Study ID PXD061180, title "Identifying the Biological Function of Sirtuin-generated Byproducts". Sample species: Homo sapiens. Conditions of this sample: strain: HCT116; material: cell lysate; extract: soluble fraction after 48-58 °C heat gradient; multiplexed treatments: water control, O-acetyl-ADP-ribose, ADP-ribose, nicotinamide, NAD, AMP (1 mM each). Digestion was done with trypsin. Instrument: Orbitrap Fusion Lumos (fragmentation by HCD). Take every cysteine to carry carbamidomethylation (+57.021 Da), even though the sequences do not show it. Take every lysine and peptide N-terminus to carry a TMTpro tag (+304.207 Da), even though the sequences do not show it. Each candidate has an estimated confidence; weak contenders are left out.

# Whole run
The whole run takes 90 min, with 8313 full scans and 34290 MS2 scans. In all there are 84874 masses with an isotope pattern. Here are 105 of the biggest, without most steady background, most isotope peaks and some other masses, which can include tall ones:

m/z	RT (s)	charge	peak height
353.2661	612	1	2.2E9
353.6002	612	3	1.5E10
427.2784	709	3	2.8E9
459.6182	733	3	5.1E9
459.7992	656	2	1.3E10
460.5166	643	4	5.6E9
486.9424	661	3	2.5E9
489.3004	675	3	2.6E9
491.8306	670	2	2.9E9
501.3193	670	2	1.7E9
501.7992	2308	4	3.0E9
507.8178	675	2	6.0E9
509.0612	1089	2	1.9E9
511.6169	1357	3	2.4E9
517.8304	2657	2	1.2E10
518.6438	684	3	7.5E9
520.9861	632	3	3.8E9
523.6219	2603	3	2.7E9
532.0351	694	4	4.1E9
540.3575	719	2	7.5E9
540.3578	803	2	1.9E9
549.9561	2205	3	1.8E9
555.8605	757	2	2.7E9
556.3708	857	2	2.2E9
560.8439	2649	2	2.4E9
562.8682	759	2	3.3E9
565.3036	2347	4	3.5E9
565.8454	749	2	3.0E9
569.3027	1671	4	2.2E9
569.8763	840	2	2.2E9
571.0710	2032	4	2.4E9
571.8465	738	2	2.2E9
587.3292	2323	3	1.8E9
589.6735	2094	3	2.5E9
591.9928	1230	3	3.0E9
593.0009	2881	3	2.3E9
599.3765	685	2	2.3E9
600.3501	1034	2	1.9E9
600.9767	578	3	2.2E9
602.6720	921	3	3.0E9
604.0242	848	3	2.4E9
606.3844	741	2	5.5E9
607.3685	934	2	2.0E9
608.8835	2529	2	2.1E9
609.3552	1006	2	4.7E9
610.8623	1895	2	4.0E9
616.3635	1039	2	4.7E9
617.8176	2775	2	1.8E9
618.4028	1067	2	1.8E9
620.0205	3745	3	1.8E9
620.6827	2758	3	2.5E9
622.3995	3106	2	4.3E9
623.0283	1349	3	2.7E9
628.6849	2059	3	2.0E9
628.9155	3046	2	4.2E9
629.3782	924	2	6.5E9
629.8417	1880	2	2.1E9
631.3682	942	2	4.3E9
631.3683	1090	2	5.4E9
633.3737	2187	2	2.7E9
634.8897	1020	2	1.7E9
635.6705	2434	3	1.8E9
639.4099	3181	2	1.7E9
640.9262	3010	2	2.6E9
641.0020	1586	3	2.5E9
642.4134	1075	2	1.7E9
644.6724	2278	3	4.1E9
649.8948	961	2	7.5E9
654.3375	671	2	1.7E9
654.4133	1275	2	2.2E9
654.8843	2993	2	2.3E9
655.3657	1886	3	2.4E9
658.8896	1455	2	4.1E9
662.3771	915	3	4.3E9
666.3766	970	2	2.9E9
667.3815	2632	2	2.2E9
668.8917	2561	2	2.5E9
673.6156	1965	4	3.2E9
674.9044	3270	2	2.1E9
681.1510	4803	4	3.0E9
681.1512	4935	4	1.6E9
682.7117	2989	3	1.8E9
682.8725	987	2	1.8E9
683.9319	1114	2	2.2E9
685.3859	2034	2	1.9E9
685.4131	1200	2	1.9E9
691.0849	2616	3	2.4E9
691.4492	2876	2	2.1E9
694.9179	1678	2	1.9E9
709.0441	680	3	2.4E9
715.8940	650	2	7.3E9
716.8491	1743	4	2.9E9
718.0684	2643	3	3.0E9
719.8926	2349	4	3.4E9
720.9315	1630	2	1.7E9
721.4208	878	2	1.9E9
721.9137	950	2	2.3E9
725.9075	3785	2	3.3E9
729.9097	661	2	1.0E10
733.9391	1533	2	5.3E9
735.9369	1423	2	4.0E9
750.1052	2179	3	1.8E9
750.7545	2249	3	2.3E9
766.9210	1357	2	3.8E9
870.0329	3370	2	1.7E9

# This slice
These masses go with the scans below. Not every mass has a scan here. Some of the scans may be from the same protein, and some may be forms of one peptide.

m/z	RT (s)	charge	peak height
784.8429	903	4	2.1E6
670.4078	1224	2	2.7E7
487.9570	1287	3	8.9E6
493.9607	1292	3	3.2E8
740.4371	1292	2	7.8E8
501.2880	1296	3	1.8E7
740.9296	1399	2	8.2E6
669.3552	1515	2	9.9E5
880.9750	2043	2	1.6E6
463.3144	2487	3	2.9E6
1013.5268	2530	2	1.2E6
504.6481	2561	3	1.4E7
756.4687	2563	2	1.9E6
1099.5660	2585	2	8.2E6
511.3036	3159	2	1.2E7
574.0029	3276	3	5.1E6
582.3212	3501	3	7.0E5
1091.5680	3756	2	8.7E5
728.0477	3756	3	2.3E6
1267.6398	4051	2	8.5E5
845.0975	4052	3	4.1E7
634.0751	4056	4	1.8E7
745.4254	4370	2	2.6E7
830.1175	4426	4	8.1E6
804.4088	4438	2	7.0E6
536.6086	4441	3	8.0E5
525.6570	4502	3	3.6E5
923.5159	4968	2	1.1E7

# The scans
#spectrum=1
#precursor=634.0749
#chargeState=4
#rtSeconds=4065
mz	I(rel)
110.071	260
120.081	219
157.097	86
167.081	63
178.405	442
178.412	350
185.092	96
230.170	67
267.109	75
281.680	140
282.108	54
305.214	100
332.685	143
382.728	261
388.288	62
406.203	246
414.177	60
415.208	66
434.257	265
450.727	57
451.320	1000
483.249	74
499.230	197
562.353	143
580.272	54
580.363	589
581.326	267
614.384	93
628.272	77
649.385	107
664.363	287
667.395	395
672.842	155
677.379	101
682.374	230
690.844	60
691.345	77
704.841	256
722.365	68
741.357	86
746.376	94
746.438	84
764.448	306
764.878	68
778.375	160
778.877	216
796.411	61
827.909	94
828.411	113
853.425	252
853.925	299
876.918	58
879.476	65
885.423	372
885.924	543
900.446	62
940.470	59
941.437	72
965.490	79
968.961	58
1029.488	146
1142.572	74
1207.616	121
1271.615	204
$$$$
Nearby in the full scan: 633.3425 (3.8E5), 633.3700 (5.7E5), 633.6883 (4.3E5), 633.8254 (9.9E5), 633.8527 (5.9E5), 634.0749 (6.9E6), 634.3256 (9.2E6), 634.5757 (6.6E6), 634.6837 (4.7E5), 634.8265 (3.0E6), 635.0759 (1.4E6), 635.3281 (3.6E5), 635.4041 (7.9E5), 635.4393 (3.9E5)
Candidate: EFTM[Oxidation]AEIEHFVDPSEK (prob. 0.99)
Source protein: Glycine--tRNA ligase (GARS1, P41250)
Identified fragments: 451.320 y1; 580.363 y2; 667.395 y3; 764.448 y4; 382.728 y4^2+; 879.476 y5; 434.257 b1; 581.326 b2; 682.374 b3; 900.446 b5; 1029.488 b6; 1142.572 b7; 1271.615 b8; 704.841 b9^2+; 778.375 b10^2+; 827.909 b11^2+; 885.423 b12^2+; 562.353 y2-H2O; 281.680 y2-H2O^2+; 649.385 y3-H2O; 746.438 y4-H2O; 664.363 b3-H2O; 965.490 b6-CH4SO; 1207.616 b8-CH4SO; 157.097 internal-PS-CO; 167.081 internal-PS-H2O; 185.092 internal-PS; 267.109 internal-EH; 414.177 internal-EHF; 499.230 internal-HFVD; 110.071 imm H; 120.081 imm F; 305.214 intact tag; 778.877 b10^2+ isotope; 828.411 b11^2+ isotope; 885.924 b12^2+ isotope

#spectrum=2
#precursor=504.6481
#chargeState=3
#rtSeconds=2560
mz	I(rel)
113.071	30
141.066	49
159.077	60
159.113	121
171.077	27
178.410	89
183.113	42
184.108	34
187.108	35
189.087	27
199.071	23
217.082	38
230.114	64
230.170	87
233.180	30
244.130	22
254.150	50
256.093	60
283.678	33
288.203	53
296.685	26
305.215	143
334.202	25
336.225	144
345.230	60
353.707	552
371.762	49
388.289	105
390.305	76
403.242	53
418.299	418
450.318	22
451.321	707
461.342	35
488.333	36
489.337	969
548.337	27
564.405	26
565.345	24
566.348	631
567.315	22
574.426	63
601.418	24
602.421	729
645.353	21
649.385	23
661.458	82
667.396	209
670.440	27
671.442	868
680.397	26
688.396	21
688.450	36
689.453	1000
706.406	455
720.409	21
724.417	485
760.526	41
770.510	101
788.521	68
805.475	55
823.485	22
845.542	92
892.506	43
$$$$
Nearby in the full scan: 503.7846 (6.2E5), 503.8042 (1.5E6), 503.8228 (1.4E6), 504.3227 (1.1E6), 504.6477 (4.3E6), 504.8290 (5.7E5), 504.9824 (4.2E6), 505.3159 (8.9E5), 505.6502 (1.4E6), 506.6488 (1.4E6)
Candidate: LALSVGTDK (prob. 0.99)
Source protein: p21-activated protein kinase-interacting protein 1 (PAK1IP1, Q9NWT1)
Identified fragments: 451.321 y1; 566.348 y2; 283.678 y2^2+; 667.396 y3; 334.202 y3^2+; 724.417 y4; 823.485 y5; 418.299 b1; 489.337 b2; 602.421 b3; 689.453 b4; 788.521 b5; 845.542 b6; 548.337 y2-H2O; 649.385 y3-H2O; 706.406 y4-H2O; 353.707 y4-H2O^2+; 805.475 y5-H2O; 403.242 y5-H2O^2+; 892.506 y6-H2O; 671.442 b4-H2O; 770.510 b5-H2O; 390.305 a1; 461.342 a2; 574.426 a3; 661.458 a4; 760.526 a5; 141.066 internal-GT-H2O; 159.077 internal-GT; 159.113 internal-SV-CO; 187.108 internal-SV; 189.087 internal-TD-CO; 199.071 internal-TD-H2O; 217.082 internal-TD; 244.130 internal-SVG; 305.215 intact tag

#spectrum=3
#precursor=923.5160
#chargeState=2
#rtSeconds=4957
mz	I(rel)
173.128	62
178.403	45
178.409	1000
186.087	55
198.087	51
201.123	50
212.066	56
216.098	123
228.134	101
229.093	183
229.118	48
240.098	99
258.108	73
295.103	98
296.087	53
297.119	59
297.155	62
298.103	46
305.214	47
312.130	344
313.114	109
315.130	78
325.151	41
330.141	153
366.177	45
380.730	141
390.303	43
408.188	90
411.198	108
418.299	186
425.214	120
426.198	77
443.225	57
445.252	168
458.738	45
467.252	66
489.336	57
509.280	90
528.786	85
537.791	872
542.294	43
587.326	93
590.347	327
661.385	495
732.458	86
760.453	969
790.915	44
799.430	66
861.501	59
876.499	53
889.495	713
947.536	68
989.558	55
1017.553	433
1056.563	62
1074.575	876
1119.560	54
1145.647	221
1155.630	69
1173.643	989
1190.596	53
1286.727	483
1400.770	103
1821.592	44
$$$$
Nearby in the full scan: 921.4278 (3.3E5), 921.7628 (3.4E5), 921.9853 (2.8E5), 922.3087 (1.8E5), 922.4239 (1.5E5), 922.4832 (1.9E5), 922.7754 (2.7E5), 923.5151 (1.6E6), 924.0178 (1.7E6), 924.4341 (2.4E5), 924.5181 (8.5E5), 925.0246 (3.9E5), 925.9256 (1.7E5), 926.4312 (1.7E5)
Candidate: LGDAVEQGVINNTVL (prob. 0.99)
Source protein: Glycine--tRNA ligase (GARS1, P41250)
Identified fragments: 418.299 b1; 590.347 b3; 661.385 b4; 760.453 b5; 889.495 b6; 1017.553 b7; 1074.575 b8; 1173.643 b9; 1286.727 b10; 1400.770 b11; 542.294 y5-H2O; 1056.563 b8-H2O; 1155.630 b9-H2O; 390.303 a1; 732.458 a5; 861.501 a6; 989.558 a7; 1145.647 a9; 173.128 internal-TV-CO; 186.087 internal-QG; 198.087 internal-NT-H2O; 201.123 internal-TV; 216.098 internal-NT; 228.134 internal-IN; 229.093 internal-NN; 229.118 internal-VE; 240.098 internal-EQ-H2O; 258.108 internal-EQ; 297.119 internal-EQG-H2O; 312.130 internal-NNT-H2O; 315.130 internal-EQG; 330.141 internal-NNT; 443.225 internal-INNT; 305.214 intact tag

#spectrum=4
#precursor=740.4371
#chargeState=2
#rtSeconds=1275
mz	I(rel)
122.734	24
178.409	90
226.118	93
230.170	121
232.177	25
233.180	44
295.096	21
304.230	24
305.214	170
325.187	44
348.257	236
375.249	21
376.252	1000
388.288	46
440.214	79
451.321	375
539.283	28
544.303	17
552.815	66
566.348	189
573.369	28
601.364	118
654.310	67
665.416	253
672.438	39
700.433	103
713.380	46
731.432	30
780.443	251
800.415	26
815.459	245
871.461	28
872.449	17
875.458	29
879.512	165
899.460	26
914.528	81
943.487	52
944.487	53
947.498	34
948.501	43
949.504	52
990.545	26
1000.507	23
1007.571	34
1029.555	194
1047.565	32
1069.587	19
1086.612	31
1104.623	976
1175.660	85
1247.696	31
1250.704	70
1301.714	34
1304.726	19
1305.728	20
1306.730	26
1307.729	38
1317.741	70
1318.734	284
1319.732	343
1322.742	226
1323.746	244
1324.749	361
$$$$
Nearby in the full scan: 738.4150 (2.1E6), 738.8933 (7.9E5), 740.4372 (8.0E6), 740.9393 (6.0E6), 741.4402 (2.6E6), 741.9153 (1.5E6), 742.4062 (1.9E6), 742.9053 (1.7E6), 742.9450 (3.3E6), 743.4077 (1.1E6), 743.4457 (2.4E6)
Candidate: APQVDVDK (prob. 0.99)
Source protein: Glycine--tRNA ligase (GARS1, P41250)
Identified fragments: 451.321 y1; 566.348 y2; 665.416 y3; 780.443 y4; 879.512 y5; 1007.571 y6; 1104.623 y7; 552.815 y7^2+; 376.252 b1; 601.364 b3; 700.433 b4; 815.459 b5; 914.528 b6; 1029.555 b7; 990.545 y6-NH3; 1086.612 y7-H2O; 544.303 y7-NH3^2+; 348.257 a1; 573.369 a3; 672.438 a4; 731.432 prec-H2O^2+; 226.118 internal-PQ; 325.187 internal-PQV; 440.214 internal-PQVD; 539.283 internal-PQVDV; 654.310 internal-PQVDVD; 305.214 intact tag

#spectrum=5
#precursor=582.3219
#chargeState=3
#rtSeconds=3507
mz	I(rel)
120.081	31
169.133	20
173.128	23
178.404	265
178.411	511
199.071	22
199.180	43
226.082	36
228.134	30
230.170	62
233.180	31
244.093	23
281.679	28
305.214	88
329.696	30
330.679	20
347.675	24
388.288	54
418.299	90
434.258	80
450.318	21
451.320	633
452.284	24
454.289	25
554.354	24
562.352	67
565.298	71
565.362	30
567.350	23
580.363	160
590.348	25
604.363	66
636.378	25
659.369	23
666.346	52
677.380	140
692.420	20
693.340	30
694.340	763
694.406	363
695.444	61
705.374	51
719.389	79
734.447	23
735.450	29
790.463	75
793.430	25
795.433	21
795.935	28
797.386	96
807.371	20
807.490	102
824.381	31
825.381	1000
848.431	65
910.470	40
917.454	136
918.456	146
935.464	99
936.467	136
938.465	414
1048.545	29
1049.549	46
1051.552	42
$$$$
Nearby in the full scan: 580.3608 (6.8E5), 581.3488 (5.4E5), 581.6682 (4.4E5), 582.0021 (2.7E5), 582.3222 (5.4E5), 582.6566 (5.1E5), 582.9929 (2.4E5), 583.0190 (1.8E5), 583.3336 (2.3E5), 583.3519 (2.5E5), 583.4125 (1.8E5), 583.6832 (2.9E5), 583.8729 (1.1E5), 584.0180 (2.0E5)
Candidate: EMEMLLNEK (prob. 0.99)
Source protein: Glycine--tRNA ligase (GARS1, P41250)
Identified fragments: 451.320 y1; 580.363 y2; 694.406 y3; 807.490 y4; 434.258 b1; 565.298 b2; 694.340 b3; 825.381 b4; 938.465 b5; 1051.552 b6; 562.352 y2-H2O; 281.679 y2-H2O^2+; 677.380 y3-NH3; 790.463 y4-NH3; 807.371 b4-H2O; 666.346 a3; 797.386 a4; 910.470 a5; 226.082 internal-NE-H2O; 228.134 internal-LN; 244.093 internal-NE; 305.214 intact tag

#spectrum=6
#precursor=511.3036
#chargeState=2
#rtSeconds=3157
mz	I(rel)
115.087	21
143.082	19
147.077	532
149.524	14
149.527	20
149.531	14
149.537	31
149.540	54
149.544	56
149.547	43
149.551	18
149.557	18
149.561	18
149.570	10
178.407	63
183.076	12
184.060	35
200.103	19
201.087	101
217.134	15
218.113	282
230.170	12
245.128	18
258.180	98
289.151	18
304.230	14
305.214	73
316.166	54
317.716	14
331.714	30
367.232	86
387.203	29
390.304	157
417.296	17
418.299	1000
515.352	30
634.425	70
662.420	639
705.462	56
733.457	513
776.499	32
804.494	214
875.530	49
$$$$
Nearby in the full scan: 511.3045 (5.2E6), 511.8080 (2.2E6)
Candidate: LPFAAAQ (prob. 0.99)
Source protein: Glycine--tRNA ligase (GARS1, P41250)
Identified fragments: 147.077 y1; 218.113 y2; 289.151 y3; 418.299 b1; 515.352 b2; 662.420 b3; 733.457 b4; 804.494 b5; 875.530 b6; 200.103 y2-H2O; 201.087 y2-NH3; 390.304 a1; 634.425 a3; 705.462 a4; 776.499 a5; 115.087 internal-AA-CO; 143.082 internal-AA; 217.134 internal-PF-CO; 245.128 internal-PF; 316.166 internal-PFA; 387.203 internal-PFAA; 305.214 intact tag

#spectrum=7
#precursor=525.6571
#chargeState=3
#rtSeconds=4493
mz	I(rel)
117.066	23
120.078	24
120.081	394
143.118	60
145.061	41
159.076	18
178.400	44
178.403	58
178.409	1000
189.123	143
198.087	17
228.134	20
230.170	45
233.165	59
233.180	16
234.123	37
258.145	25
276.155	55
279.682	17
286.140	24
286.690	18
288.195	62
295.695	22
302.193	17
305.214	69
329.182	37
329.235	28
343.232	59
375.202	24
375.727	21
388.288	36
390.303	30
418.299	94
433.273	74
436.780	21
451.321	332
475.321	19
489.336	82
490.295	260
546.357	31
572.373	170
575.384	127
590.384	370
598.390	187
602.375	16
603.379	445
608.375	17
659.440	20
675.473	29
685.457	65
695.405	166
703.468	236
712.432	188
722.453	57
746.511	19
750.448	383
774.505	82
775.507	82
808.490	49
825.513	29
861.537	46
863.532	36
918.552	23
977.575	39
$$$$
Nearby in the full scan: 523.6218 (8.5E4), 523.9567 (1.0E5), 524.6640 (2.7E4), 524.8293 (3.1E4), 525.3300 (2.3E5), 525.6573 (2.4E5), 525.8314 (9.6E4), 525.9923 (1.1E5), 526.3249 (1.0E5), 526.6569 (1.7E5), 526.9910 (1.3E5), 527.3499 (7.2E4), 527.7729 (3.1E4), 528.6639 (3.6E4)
Candidate: QGIFLNFK (prob. 0.99)
Source protein: Glycine--tRNA ligase (GARS1, P41250)
Identified fragments: 451.321 y1; 598.390 y2; 712.432 y3; 825.513 y4; 433.273 b1; 490.295 b2; 603.379 b3; 750.448 b4; 863.532 b5; 977.575 b6; 695.405 y3-NH3; 808.490 y4-NH3; 575.384 a3; 722.453 a4; 228.134 internal-LN; 375.202 internal-FLN; 120.081 imm F; 305.214 intact tag

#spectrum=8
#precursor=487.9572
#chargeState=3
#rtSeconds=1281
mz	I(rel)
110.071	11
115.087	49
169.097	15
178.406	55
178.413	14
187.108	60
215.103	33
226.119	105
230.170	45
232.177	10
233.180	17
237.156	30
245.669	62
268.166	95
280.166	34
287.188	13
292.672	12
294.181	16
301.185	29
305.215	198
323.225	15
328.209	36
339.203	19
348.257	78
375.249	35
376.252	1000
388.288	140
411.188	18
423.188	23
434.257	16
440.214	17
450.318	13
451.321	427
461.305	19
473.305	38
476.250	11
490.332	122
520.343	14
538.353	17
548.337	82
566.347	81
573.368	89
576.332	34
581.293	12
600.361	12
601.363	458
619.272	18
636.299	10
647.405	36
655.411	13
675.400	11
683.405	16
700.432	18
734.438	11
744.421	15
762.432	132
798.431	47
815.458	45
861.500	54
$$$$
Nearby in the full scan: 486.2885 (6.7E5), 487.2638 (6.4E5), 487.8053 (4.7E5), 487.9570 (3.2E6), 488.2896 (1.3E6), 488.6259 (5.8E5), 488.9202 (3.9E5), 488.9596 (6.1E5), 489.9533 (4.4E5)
Against scan 4, this peptide measures about 18.01 Da lighter. Shared peaks include that scan's b1, b3, b4, b5 and y1. Moved by the same mass: that scan's y2 to 548.337, y3 to 647.405, y4 to 762.432, y5 to 861.500.
Candidate: APQVDVD[Dehydrated]K (prob. 0.75) or anything else (prob. 0.25)
Source protein: Glycine--tRNA ligase (GARS1, P41250), if the peptide is right
Identified fragments: 451.321 y1; 548.337 y2; 647.405 y3; 762.432 y4; 861.500 y5; 376.252 b1; 473.305 b2; 601.363 b3; 700.432 b4; 815.458 b5; 744.421 y4-H2O; 683.405 b4-NH3; 798.431 b5-NH3; 348.257 a1; 573.368 a3; 187.108 internal-VD-CO; 215.103 internal-VD; 226.119 internal-PQ; 411.188 internal-VDVD[Dehydrated]; 440.214 internal-PQVD; 636.299 internal-PQVDVD[Dehydrated]; 305.215 intact tag

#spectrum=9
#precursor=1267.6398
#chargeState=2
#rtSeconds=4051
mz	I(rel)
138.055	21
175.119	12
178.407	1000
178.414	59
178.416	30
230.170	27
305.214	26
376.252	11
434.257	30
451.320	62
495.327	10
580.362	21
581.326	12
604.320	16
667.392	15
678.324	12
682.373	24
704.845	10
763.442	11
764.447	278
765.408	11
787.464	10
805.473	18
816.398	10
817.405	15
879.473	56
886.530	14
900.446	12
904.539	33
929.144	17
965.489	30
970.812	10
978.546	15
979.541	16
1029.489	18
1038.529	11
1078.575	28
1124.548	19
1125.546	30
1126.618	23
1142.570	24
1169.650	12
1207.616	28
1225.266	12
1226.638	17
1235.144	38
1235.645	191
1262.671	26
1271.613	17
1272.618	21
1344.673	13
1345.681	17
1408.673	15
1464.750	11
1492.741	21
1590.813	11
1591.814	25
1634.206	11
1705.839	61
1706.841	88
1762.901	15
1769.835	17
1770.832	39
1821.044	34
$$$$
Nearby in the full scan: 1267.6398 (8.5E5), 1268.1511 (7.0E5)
Candidate: EFTM[Oxidation]AEIEHFVDPSEK with an M+1 precursor (prob. 0.99)
Source protein: Glycine--tRNA ligase (GARS1, P41250)
Identified fragments: 451.320 y1; 580.362 y2; 667.392 y3; 764.447 y4; 879.473 y5; 978.546 y6; 1262.671 y8; 434.257 b1; 581.326 b2; 682.373 b3; 900.446 b5; 1029.489 b6; 1142.570 b7; 1271.613 b8; 1408.673 b9; 704.845 b9^2+; 1769.835 b12; 765.408 b4-CH4SO; 965.489 b6-CH4SO; 1078.575 b7-CH4SO; 1207.616 b8-CH4SO; 1344.673 b9-CH4SO; 1590.813 b11-CH4SO; 1705.839 b12-CH4SO; 1235.144 prec-CH4SO^2+; 305.214 intact tag; 979.541 y6 isotope; 1235.645 prec-CH4SO^2+ isotope; 1272.618 b8 isotope; 1345.681 b9-CH4SO isotope; 1591.814 b11-CH4SO isotope; 1706.841 b12-CH4SO isotope; 1770.832 b12 isotope

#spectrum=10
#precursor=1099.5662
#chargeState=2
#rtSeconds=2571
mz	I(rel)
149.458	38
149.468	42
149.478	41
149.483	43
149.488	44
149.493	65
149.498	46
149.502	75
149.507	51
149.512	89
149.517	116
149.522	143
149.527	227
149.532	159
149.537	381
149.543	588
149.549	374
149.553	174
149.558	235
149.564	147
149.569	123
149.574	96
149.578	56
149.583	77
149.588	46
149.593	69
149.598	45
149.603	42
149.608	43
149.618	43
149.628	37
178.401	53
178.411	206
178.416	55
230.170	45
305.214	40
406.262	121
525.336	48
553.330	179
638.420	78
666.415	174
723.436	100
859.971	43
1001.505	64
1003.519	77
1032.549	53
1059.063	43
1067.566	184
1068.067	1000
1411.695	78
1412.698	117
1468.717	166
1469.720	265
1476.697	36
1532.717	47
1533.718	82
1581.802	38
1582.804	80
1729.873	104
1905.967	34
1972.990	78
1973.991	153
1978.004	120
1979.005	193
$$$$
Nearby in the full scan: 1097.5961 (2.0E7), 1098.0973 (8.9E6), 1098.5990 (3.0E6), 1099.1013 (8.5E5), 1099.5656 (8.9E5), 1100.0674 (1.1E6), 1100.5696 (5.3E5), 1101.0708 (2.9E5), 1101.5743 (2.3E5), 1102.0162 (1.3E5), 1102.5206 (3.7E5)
Candidate: TFIGPGGNM[Oxidation]PGYLRPETA (prob. 0.70) or anything else (prob. 0.30)
Source protein: Glycine--tRNA ligase (GARS1, P41250), if the peptide is right
Identified fragments: 1003.519 y9; 1532.717 y15; 406.262 b1; 553.330 b2; 666.415 b3; 723.436 b4; 1411.695 y14-CH4SO; 1468.717 y15-CH4SO; 1581.802 y16-CH4SO; 525.336 a2; 638.420 a3; 1067.566 prec-CH4SO^2+; 305.214 intact tag; 1412.698 y14-CH4SO isotope; 1469.720 y15-CH4SO isotope; 1533.718 y15 isotope

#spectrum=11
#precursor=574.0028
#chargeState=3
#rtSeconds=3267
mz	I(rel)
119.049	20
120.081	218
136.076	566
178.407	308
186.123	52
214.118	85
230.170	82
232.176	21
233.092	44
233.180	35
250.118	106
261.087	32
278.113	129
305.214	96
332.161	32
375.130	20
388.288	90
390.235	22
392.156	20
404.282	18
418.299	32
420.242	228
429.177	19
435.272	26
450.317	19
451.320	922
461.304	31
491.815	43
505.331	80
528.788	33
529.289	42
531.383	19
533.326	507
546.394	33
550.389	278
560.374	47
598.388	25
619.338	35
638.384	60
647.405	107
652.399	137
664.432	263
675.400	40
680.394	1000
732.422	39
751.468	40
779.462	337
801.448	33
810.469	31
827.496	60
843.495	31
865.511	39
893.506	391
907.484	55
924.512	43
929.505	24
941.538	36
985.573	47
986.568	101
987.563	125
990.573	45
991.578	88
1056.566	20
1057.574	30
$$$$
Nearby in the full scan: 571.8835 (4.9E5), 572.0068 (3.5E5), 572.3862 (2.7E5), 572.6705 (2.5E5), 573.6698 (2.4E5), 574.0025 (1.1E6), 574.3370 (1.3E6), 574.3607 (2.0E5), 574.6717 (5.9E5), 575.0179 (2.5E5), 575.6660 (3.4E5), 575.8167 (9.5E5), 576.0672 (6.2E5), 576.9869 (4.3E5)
Candidate: DLFVNYNVK (prob. 0.99)
Source protein: Glycine--tRNA ligase (GARS1, P41250)
Identified fragments: 451.320 y1; 550.389 y2; 664.432 y3; 827.496 y4; 941.538 y5; 420.242 b1; 533.326 b2; 680.394 b3; 779.462 b4; 893.506 b5; 1056.566 b6; 647.405 y3-NH3; 810.469 y4-NH3; 924.512 y5-NH3; 505.331 a2; 652.399 a3; 751.468 a4; 865.511 a5; 186.123 internal-VN-CO; 214.118 internal-VN; 250.118 internal-NY-CO; 278.113 internal-NY; 392.156 internal-NYN; 120.081 imm F; 136.076 imm Y; 305.214 intact tag

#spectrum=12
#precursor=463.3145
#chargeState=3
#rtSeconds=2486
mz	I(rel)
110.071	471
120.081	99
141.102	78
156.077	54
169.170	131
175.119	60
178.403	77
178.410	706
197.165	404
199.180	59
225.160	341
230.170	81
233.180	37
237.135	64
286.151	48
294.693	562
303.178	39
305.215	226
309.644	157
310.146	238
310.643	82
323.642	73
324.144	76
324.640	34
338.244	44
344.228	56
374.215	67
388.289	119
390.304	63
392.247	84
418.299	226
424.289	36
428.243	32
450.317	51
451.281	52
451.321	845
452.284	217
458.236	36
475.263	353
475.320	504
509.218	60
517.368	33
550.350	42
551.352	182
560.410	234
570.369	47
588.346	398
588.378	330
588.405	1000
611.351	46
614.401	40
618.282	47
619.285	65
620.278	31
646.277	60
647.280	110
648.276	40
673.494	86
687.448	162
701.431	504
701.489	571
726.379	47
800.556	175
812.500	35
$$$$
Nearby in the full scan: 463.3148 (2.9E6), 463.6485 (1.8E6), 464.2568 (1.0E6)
Candidate: IGLIVHK (prob. 0.99)
Source protein: 4-hydroxy-2-oxoglutarate aldolase, mitochondrial (HOGA1, Q86XE5)
Identified fragments: 451.321 y1; 588.378 y2; 294.693 y2^2+; 687.448 y3; 344.228 y3^2+; 418.299 b1; 475.320 b2; 588.405 b3; 701.489 b4; 800.556 b5; 570.369 y2-H2O; 390.304 a1; 560.410 a3; 673.494 a4; 237.135 internal-VH; 110.071 imm H; 305.215 intact tag

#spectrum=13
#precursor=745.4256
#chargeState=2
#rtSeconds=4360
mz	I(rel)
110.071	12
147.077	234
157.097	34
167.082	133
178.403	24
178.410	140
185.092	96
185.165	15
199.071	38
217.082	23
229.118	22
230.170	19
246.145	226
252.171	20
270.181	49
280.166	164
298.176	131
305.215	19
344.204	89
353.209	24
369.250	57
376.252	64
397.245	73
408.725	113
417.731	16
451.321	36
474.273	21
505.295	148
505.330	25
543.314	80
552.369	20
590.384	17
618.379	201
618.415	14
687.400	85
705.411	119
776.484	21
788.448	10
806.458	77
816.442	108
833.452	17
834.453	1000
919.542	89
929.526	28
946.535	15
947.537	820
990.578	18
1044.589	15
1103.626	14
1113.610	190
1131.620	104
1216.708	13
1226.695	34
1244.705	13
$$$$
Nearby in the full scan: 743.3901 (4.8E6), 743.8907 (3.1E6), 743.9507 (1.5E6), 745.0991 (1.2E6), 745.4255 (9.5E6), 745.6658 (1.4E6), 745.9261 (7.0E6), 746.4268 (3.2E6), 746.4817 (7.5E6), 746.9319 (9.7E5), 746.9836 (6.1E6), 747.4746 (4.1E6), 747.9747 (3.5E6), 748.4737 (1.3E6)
Candidate: AEISELPSIVQ (prob. 0.99)
Source protein: Glycine--tRNA ligase (GARS1, P41250)
Identified fragments: 147.077 y1; 246.145 y2; 543.314 y5; 376.252 b1; 505.295 b2; 618.379 b3; 705.411 b4; 834.453 b5; 947.537 b6; 1044.589 b7; 1131.620 b8; 1244.705 b9; 229.118 y2-NH3; 687.400 b4-H2O; 816.442 b5-H2O; 929.526 b6-H2O; 1113.610 b8-H2O; 1226.695 b9-H2O; 590.384 a3; 806.458 a5; 919.542 a6; 1103.626 a8; 1216.708 a9; 157.097 internal-PS-CO; 167.082 internal-PS-H2O; 185.092 internal-PS; 199.071 internal-SE-H2O; 217.082 internal-SE; 280.166 internal-LPS-H2O; 298.176 internal-LPS; 397.245 internal-PSIV; 305.215 intact tag

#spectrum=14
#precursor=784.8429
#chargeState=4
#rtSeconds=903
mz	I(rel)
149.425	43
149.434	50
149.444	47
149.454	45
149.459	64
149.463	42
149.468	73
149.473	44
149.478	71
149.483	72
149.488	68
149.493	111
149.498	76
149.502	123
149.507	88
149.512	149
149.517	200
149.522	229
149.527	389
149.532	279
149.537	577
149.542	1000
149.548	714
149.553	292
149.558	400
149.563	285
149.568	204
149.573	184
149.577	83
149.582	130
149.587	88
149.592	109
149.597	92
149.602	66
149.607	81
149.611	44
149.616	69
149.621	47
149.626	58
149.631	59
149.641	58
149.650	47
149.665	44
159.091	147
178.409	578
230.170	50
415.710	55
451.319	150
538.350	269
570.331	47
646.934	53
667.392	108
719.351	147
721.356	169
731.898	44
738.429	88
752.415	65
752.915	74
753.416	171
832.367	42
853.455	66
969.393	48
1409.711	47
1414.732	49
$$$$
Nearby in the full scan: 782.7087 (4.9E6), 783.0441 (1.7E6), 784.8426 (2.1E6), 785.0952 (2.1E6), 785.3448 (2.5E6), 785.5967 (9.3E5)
Candidate: QHMENEM[Oxidation]AHYACDCWDAESK (prob. 0.70) or QHM[Oxidation]ENEMAHYACDCWDAESK (prob. 0.15)
Source protein: Glycine--tRNA ligase (GARS1, P41250)
Identified fragments for the leading candidate: 451.319 y1; 538.350 y2; 667.392 y3; 738.429 y4; 853.455 y5; 570.331 b2; 415.710 b4^2+; 969.393 b13^2+; 159.091 imm W

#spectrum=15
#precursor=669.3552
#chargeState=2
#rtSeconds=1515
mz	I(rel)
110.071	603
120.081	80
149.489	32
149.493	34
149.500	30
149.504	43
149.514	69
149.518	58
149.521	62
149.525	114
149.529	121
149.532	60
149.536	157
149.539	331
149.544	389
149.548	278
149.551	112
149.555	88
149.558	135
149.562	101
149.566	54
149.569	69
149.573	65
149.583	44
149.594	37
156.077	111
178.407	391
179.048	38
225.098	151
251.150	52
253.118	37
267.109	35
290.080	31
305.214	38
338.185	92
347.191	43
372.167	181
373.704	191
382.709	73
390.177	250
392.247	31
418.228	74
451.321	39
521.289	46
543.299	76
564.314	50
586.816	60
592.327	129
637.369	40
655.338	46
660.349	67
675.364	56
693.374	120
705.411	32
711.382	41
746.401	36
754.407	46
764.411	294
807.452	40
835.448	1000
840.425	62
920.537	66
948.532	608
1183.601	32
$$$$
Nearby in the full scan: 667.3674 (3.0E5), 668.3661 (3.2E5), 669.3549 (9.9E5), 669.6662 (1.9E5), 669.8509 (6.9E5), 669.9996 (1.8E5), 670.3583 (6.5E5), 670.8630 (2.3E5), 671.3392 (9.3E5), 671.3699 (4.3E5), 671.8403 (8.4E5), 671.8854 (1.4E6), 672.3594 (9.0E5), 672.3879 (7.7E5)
Candidate: SEATAAIHSF (prob. 0.99)
Source protein: Asparaginyl-tRNA synthetase (NARS2, Q96I59)
Identified fragments: 253.118 y2; 390.177 y3; 392.247 b1; 521.289 b2; 592.327 b3; 693.374 b4; 764.411 b5; 835.448 b6; 948.532 b7; 543.299 b8^2+; 586.816 b9^2+; 372.167 y3-H2O; 675.364 b4-H2O; 746.401 b5-H2O; 807.452 a6; 920.537 a7; 660.349 prec-H2O^2+; 225.098 internal-HS; 251.150 internal-IH; 338.185 internal-IHS; 110.071 imm H; 120.081 imm F; 305.214 intact tag

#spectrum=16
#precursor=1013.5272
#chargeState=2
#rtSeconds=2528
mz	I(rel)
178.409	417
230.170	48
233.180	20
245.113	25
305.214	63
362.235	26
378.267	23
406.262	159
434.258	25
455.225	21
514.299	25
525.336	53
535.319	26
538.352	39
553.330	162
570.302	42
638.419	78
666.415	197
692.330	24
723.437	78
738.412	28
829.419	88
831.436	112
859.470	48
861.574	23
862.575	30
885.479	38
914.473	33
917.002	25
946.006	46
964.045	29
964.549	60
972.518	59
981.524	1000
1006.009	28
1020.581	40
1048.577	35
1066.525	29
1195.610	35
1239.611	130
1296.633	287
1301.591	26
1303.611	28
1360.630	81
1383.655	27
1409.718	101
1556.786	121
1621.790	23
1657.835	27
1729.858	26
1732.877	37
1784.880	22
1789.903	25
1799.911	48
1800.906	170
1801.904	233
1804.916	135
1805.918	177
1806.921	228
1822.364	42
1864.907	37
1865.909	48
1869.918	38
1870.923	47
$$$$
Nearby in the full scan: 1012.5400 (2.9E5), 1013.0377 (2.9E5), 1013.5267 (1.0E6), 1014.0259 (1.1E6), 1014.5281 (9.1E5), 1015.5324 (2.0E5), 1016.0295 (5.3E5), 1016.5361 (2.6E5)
Candidate: TFIGPGGNM[Oxidation]PGYLRPE (prob. 0.98)
Source protein: Glycine--tRNA ligase (GARS1, P41250)
Identified fragments: 245.113 y2; 514.299 y4; 831.436 y7; 1303.611 y12; 1360.630 y13; 406.262 b1; 553.330 b2; 666.415 b3; 723.437 b4; 1048.577 b8; 1195.610 b9; 914.473 y8-CH4SO; 1239.611 y12-CH4SO; 1296.633 y13-CH4SO; 1409.718 y14-CH4SO; 1556.786 y15-CH4SO; 535.319 b2-H2O; 378.267 a1; 525.336 a2; 638.419 a3; 1020.581 a8; 981.524 prec-CH4SO^2+; 305.214 intact tag

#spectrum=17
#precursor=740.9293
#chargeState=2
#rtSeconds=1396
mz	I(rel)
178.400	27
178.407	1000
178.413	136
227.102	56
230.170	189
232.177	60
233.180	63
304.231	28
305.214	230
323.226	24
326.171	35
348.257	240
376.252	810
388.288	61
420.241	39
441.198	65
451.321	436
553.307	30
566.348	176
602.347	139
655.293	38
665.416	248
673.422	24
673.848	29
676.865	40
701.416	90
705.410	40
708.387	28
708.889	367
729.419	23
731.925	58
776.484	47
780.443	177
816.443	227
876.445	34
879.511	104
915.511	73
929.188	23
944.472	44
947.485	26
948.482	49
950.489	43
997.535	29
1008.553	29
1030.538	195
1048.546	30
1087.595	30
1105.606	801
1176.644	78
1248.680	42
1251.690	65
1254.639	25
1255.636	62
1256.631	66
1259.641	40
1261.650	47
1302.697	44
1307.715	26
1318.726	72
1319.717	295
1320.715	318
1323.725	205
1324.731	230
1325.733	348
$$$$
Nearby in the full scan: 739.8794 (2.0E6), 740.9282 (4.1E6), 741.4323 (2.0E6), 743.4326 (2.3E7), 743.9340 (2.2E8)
Relative to scan 4, the neutral mass is about 0.98 Da heavier. Shared peaks include that scan's b1, y1, y2, y3, y4 and y5. Moved by the same mass: that scan's b3 to 602.347, b4 to 701.416, b5 to 816.443, b6 to 915.511, b7 to 1030.538.
Candidate: APQ[Deamidated]VDVDK (prob. 0.99)
Source protein: Glycine--tRNA ligase (GARS1, P41250)
Identified fragments: 451.321 y1; 566.348 y2; 665.416 y3; 780.443 y4; 879.511 y5; 1008.553 y6; 1105.606 y7; 553.307 y7^2+; 376.252 b1; 602.347 b3; 701.416 b4; 816.443 b5; 915.511 b6; 1030.538 b7; 1087.595 y7-H2O; 348.257 a1; 673.422 a4; 731.925 prec-H2O^2+; 227.102 internal-PQ[Deamidated]; 326.171 internal-PQ[Deamidated]V; 441.198 internal-PQ[Deamidated]VD; 655.293 internal-PQ[Deamidated]VDVD; 305.214 intact tag

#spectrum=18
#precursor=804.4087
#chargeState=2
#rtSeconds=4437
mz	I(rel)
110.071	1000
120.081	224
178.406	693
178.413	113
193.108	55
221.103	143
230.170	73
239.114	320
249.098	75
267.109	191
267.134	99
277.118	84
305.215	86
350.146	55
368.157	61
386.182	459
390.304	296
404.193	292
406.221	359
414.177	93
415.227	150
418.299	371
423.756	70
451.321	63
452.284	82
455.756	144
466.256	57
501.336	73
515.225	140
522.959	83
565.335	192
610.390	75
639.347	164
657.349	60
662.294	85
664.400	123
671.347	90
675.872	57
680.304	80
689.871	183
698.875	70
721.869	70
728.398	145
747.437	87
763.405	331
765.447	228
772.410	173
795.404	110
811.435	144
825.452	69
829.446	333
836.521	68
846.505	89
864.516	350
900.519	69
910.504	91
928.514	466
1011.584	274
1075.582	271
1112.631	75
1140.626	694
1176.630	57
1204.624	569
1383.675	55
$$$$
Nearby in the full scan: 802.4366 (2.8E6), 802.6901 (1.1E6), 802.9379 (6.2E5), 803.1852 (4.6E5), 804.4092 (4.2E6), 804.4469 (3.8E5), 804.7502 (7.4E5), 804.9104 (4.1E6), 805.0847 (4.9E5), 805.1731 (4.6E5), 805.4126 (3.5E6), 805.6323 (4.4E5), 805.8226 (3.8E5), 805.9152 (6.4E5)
Candidate: IM[Oxidation]YTVFEHTF (prob. 0.99)
Source protein: Glycine--tRNA ligase (GARS1, P41250)
Identified fragments: 267.134 y2; 404.193 y3; 680.304 y5; 418.299 b1; 565.335 b2; 728.398 b3; 829.446 b4; 928.514 b5; 1075.582 b6; 1204.624 b7; 671.347 b8^2+; 721.869 b9^2+; 386.182 y3-H2O; 515.225 y4-H2O; 662.294 y5-H2O; 501.336 b2-CH4SO; 664.400 b3-CH4SO; 765.447 b4-CH4SO; 811.435 b4-H2O; 864.516 b5-CH4SO; 910.504 b5-H2O; 1011.584 b6-CH4SO; 1140.626 b7-CH4SO; 390.304 a1; 900.519 a5; 1176.630 a7; 772.410 prec-CH4SO^2+; 795.404 prec-H2O^2+; 221.103 internal-HT-H2O; 239.114 internal-HT; 249.098 internal-EH-H2O; 267.109 internal-EH; 277.118 internal-FE; 350.146 internal-EHT-H2O; 368.157 internal-EHT; 414.177 internal-FEH; 110.071 imm H; 120.081 imm F; 305.215 intact tag

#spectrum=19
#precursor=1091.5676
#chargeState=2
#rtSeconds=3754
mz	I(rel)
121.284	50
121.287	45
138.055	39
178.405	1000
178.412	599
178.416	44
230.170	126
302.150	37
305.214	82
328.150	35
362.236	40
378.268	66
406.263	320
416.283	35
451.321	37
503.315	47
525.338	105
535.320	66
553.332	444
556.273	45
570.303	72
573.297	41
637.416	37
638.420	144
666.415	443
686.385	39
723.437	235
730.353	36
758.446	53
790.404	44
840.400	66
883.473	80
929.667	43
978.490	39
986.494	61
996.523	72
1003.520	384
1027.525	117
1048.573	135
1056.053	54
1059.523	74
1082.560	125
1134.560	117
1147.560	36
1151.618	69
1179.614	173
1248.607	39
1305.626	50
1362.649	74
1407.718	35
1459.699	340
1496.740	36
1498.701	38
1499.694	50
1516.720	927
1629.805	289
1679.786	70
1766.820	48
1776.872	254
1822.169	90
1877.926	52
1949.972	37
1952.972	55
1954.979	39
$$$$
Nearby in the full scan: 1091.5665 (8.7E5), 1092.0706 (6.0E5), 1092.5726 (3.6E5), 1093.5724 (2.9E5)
Relative to scan 16, this peptide measures about 156.08 Da heavier. Recurring here: scan 16's b1, b2, b3, b4 and b8. Shifted by that mass: scan 16's y12 to 1459.699 (y14 here), y13 to 1516.720 (y15 here).
Candidate: TFIGPGGNMPGYLRPETA (prob. 0.99)
Source protein: Glycine--tRNA ligase (GARS1, P41250)
Identified fragments: 573.297 y5; 686.385 y6; 1003.520 y9; 1134.560 y10; 1248.607 y11; 1305.626 y12; 1362.649 y13; 1459.699 y14; 730.353 y14^2+; 1516.720 y15; 1629.805 y16; 1776.872 y17; 406.263 b1; 553.332 b2; 666.415 b3; 723.437 b4; 1048.573 b8; 1179.614 b9; 1496.740 b12; 883.473 b14^2+; 996.523 b16^2+; 556.273 y5-NH3; 986.494 y9-NH3; 1498.701 y15-H2O; 1499.694 y15-NH3; 535.320 b2-H2O; 378.268 a1; 525.338 a2; 638.420 a3; 1151.618 a9; 1082.560 prec-H2O^2+; 328.150 internal-PET; 305.214 intact tag

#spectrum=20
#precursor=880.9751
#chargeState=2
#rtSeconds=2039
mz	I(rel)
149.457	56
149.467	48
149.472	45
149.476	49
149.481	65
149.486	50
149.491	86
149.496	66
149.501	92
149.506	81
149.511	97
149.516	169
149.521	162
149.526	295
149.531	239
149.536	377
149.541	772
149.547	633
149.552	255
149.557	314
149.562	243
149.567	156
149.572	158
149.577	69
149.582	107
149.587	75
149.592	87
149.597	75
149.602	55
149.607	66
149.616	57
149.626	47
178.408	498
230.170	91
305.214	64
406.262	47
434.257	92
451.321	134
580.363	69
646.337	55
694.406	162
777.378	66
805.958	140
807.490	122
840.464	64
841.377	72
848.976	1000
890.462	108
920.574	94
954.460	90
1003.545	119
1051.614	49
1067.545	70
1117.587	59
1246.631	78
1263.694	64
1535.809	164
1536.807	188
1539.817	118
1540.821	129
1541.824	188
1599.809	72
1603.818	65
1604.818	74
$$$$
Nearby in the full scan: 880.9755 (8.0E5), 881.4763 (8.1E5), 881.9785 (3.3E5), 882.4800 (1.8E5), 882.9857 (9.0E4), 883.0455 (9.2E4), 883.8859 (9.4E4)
Against scan 5, the neutral mass is about 15.99 Da heavier. The peaks in common include that scan's b1, y1, y2, y3 and y4. Moved by the same mass: scan 5's b4 to 841.377, b5 to 954.460, b6 to 1067.545.
Candidate: EM[Oxidation]EMLLNEK (prob. 0.85) or anything else (prob. 0.15)
Source protein: Glycine--tRNA ligase (GARS1, P41250)
Identified fragments: 451.321 y1; 580.363 y2; 694.406 y3; 807.490 y4; 920.574 y5; 1051.614 y6; 434.257 b1; 841.377 b4; 954.460 b5; 1067.545 b6; 1263.694 y8-CH4SO; 646.337 b3-CH4SO; 777.378 b4-CH4SO; 890.462 b5-CH4SO; 1003.545 b6-CH4SO; 1117.587 b7-CH4SO; 1246.631 b8-CH4SO; 406.262 a1; 848.976 prec-CH4SO^2+; 305.214 intact tag

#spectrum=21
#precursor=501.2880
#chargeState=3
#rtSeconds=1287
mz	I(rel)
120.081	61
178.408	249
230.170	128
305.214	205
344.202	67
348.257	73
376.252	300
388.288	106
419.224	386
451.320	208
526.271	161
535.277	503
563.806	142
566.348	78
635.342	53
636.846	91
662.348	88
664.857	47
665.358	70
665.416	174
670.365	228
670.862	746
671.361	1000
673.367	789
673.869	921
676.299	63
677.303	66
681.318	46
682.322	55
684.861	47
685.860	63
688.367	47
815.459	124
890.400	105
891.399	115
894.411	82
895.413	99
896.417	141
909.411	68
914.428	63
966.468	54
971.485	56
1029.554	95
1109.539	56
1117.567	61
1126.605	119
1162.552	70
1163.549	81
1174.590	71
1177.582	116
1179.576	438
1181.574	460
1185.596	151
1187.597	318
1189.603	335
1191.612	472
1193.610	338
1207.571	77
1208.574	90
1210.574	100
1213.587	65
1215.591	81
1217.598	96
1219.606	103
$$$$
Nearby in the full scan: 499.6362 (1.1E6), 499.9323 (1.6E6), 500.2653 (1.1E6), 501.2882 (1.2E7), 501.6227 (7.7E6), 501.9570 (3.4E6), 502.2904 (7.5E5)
Candidate: APQVDVDK with a sodium ion in place of a proton (+21.982 Da) (unlocalised) (prob. 0.40) or anything else (prob. 0.60)
Source protein: Glycine--tRNA ligase (GARS1, P41250), if the peptide is right
Identified fragments: 451.320 y1; 566.348 y2; 665.416 y3; 1029.554 y6; 1126.605 y7; 563.806 y7^2+; 376.252 b1; 348.257 a1; 305.214 intact tag

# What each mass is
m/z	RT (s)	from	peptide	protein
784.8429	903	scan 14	QHMENEM[Oxidation]AHYACDCWDAESK (site uncertain)	GARS1
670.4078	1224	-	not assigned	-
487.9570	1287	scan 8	APQVDVD[Dehydrated]K (uncertain)	GARS1, if the peptide is right
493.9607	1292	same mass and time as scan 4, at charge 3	APQVDVDK	GARS1
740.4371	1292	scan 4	APQVDVDK	GARS1
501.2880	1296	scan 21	APQVDVDK with a sodium ion in place of a proton (+21.982 Da) (unlocalised) (only a guess)	GARS1, if the peptide is right
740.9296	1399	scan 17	APQ[Deamidated]VDVDK	GARS1
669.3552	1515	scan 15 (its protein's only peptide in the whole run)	SEATAAIHSF	NARS2 (rests on one peptide)
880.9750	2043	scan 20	EM[Oxidation]EMLLNEK	GARS1
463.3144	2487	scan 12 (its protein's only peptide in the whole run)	IGLIVHK	HOGA1 (rests on one peptide)
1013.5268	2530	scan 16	TFIGPGGNM[Oxidation]PGYLRPE	GARS1
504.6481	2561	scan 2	LALSVGTDK	PAK1IP1
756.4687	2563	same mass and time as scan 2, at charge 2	LALSVGTDK	PAK1IP1
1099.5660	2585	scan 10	TFIGPGGNM[Oxidation]PGYLRPETA (uncertain)	GARS1, if the peptide is right
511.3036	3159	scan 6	LPFAAAQ	GARS1
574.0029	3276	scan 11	DLFVNYNVK	GARS1
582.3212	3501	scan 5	EMEMLLNEK	GARS1
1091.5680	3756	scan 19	TFIGPGGNMPGYLRPETA	GARS1
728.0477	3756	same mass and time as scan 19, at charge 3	TFIGPGGNMPGYLRPETA	GARS1
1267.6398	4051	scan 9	EFTM[Oxidation]AEIEHFVDPSEK with an M+1 precursor	GARS1
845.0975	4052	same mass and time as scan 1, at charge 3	EFTM[Oxidation]AEIEHFVDPSEK	GARS1
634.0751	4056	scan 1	EFTM[Oxidation]AEIEHFVDPSEK	GARS1
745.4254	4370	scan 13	AEISELPSIVQ	GARS1
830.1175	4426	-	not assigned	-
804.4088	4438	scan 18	IM[Oxidation]YTVFEHTF	GARS1
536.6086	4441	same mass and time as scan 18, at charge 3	IM[Oxidation]YTVFEHTF	GARS1
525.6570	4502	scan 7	QGIFLNFK	GARS1
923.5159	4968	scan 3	LGDAVEQGVINNTVL	GARS1

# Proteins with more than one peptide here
- Scans 1, 3, 4, 5, 6, 7, 9, 11, 13, 14, 16, 17, 18, 19 and 20: 12 peptides of Glycine--tRNA ligase (GARS1, P41250). These scans cover residues 86-93, 256-264, 284-309, 319-325, 345-360, 392-406, 431-450, 529-537, 584-593 and 697-707 of its 739 residues. Scans 8, 10 and 21 may belong here too.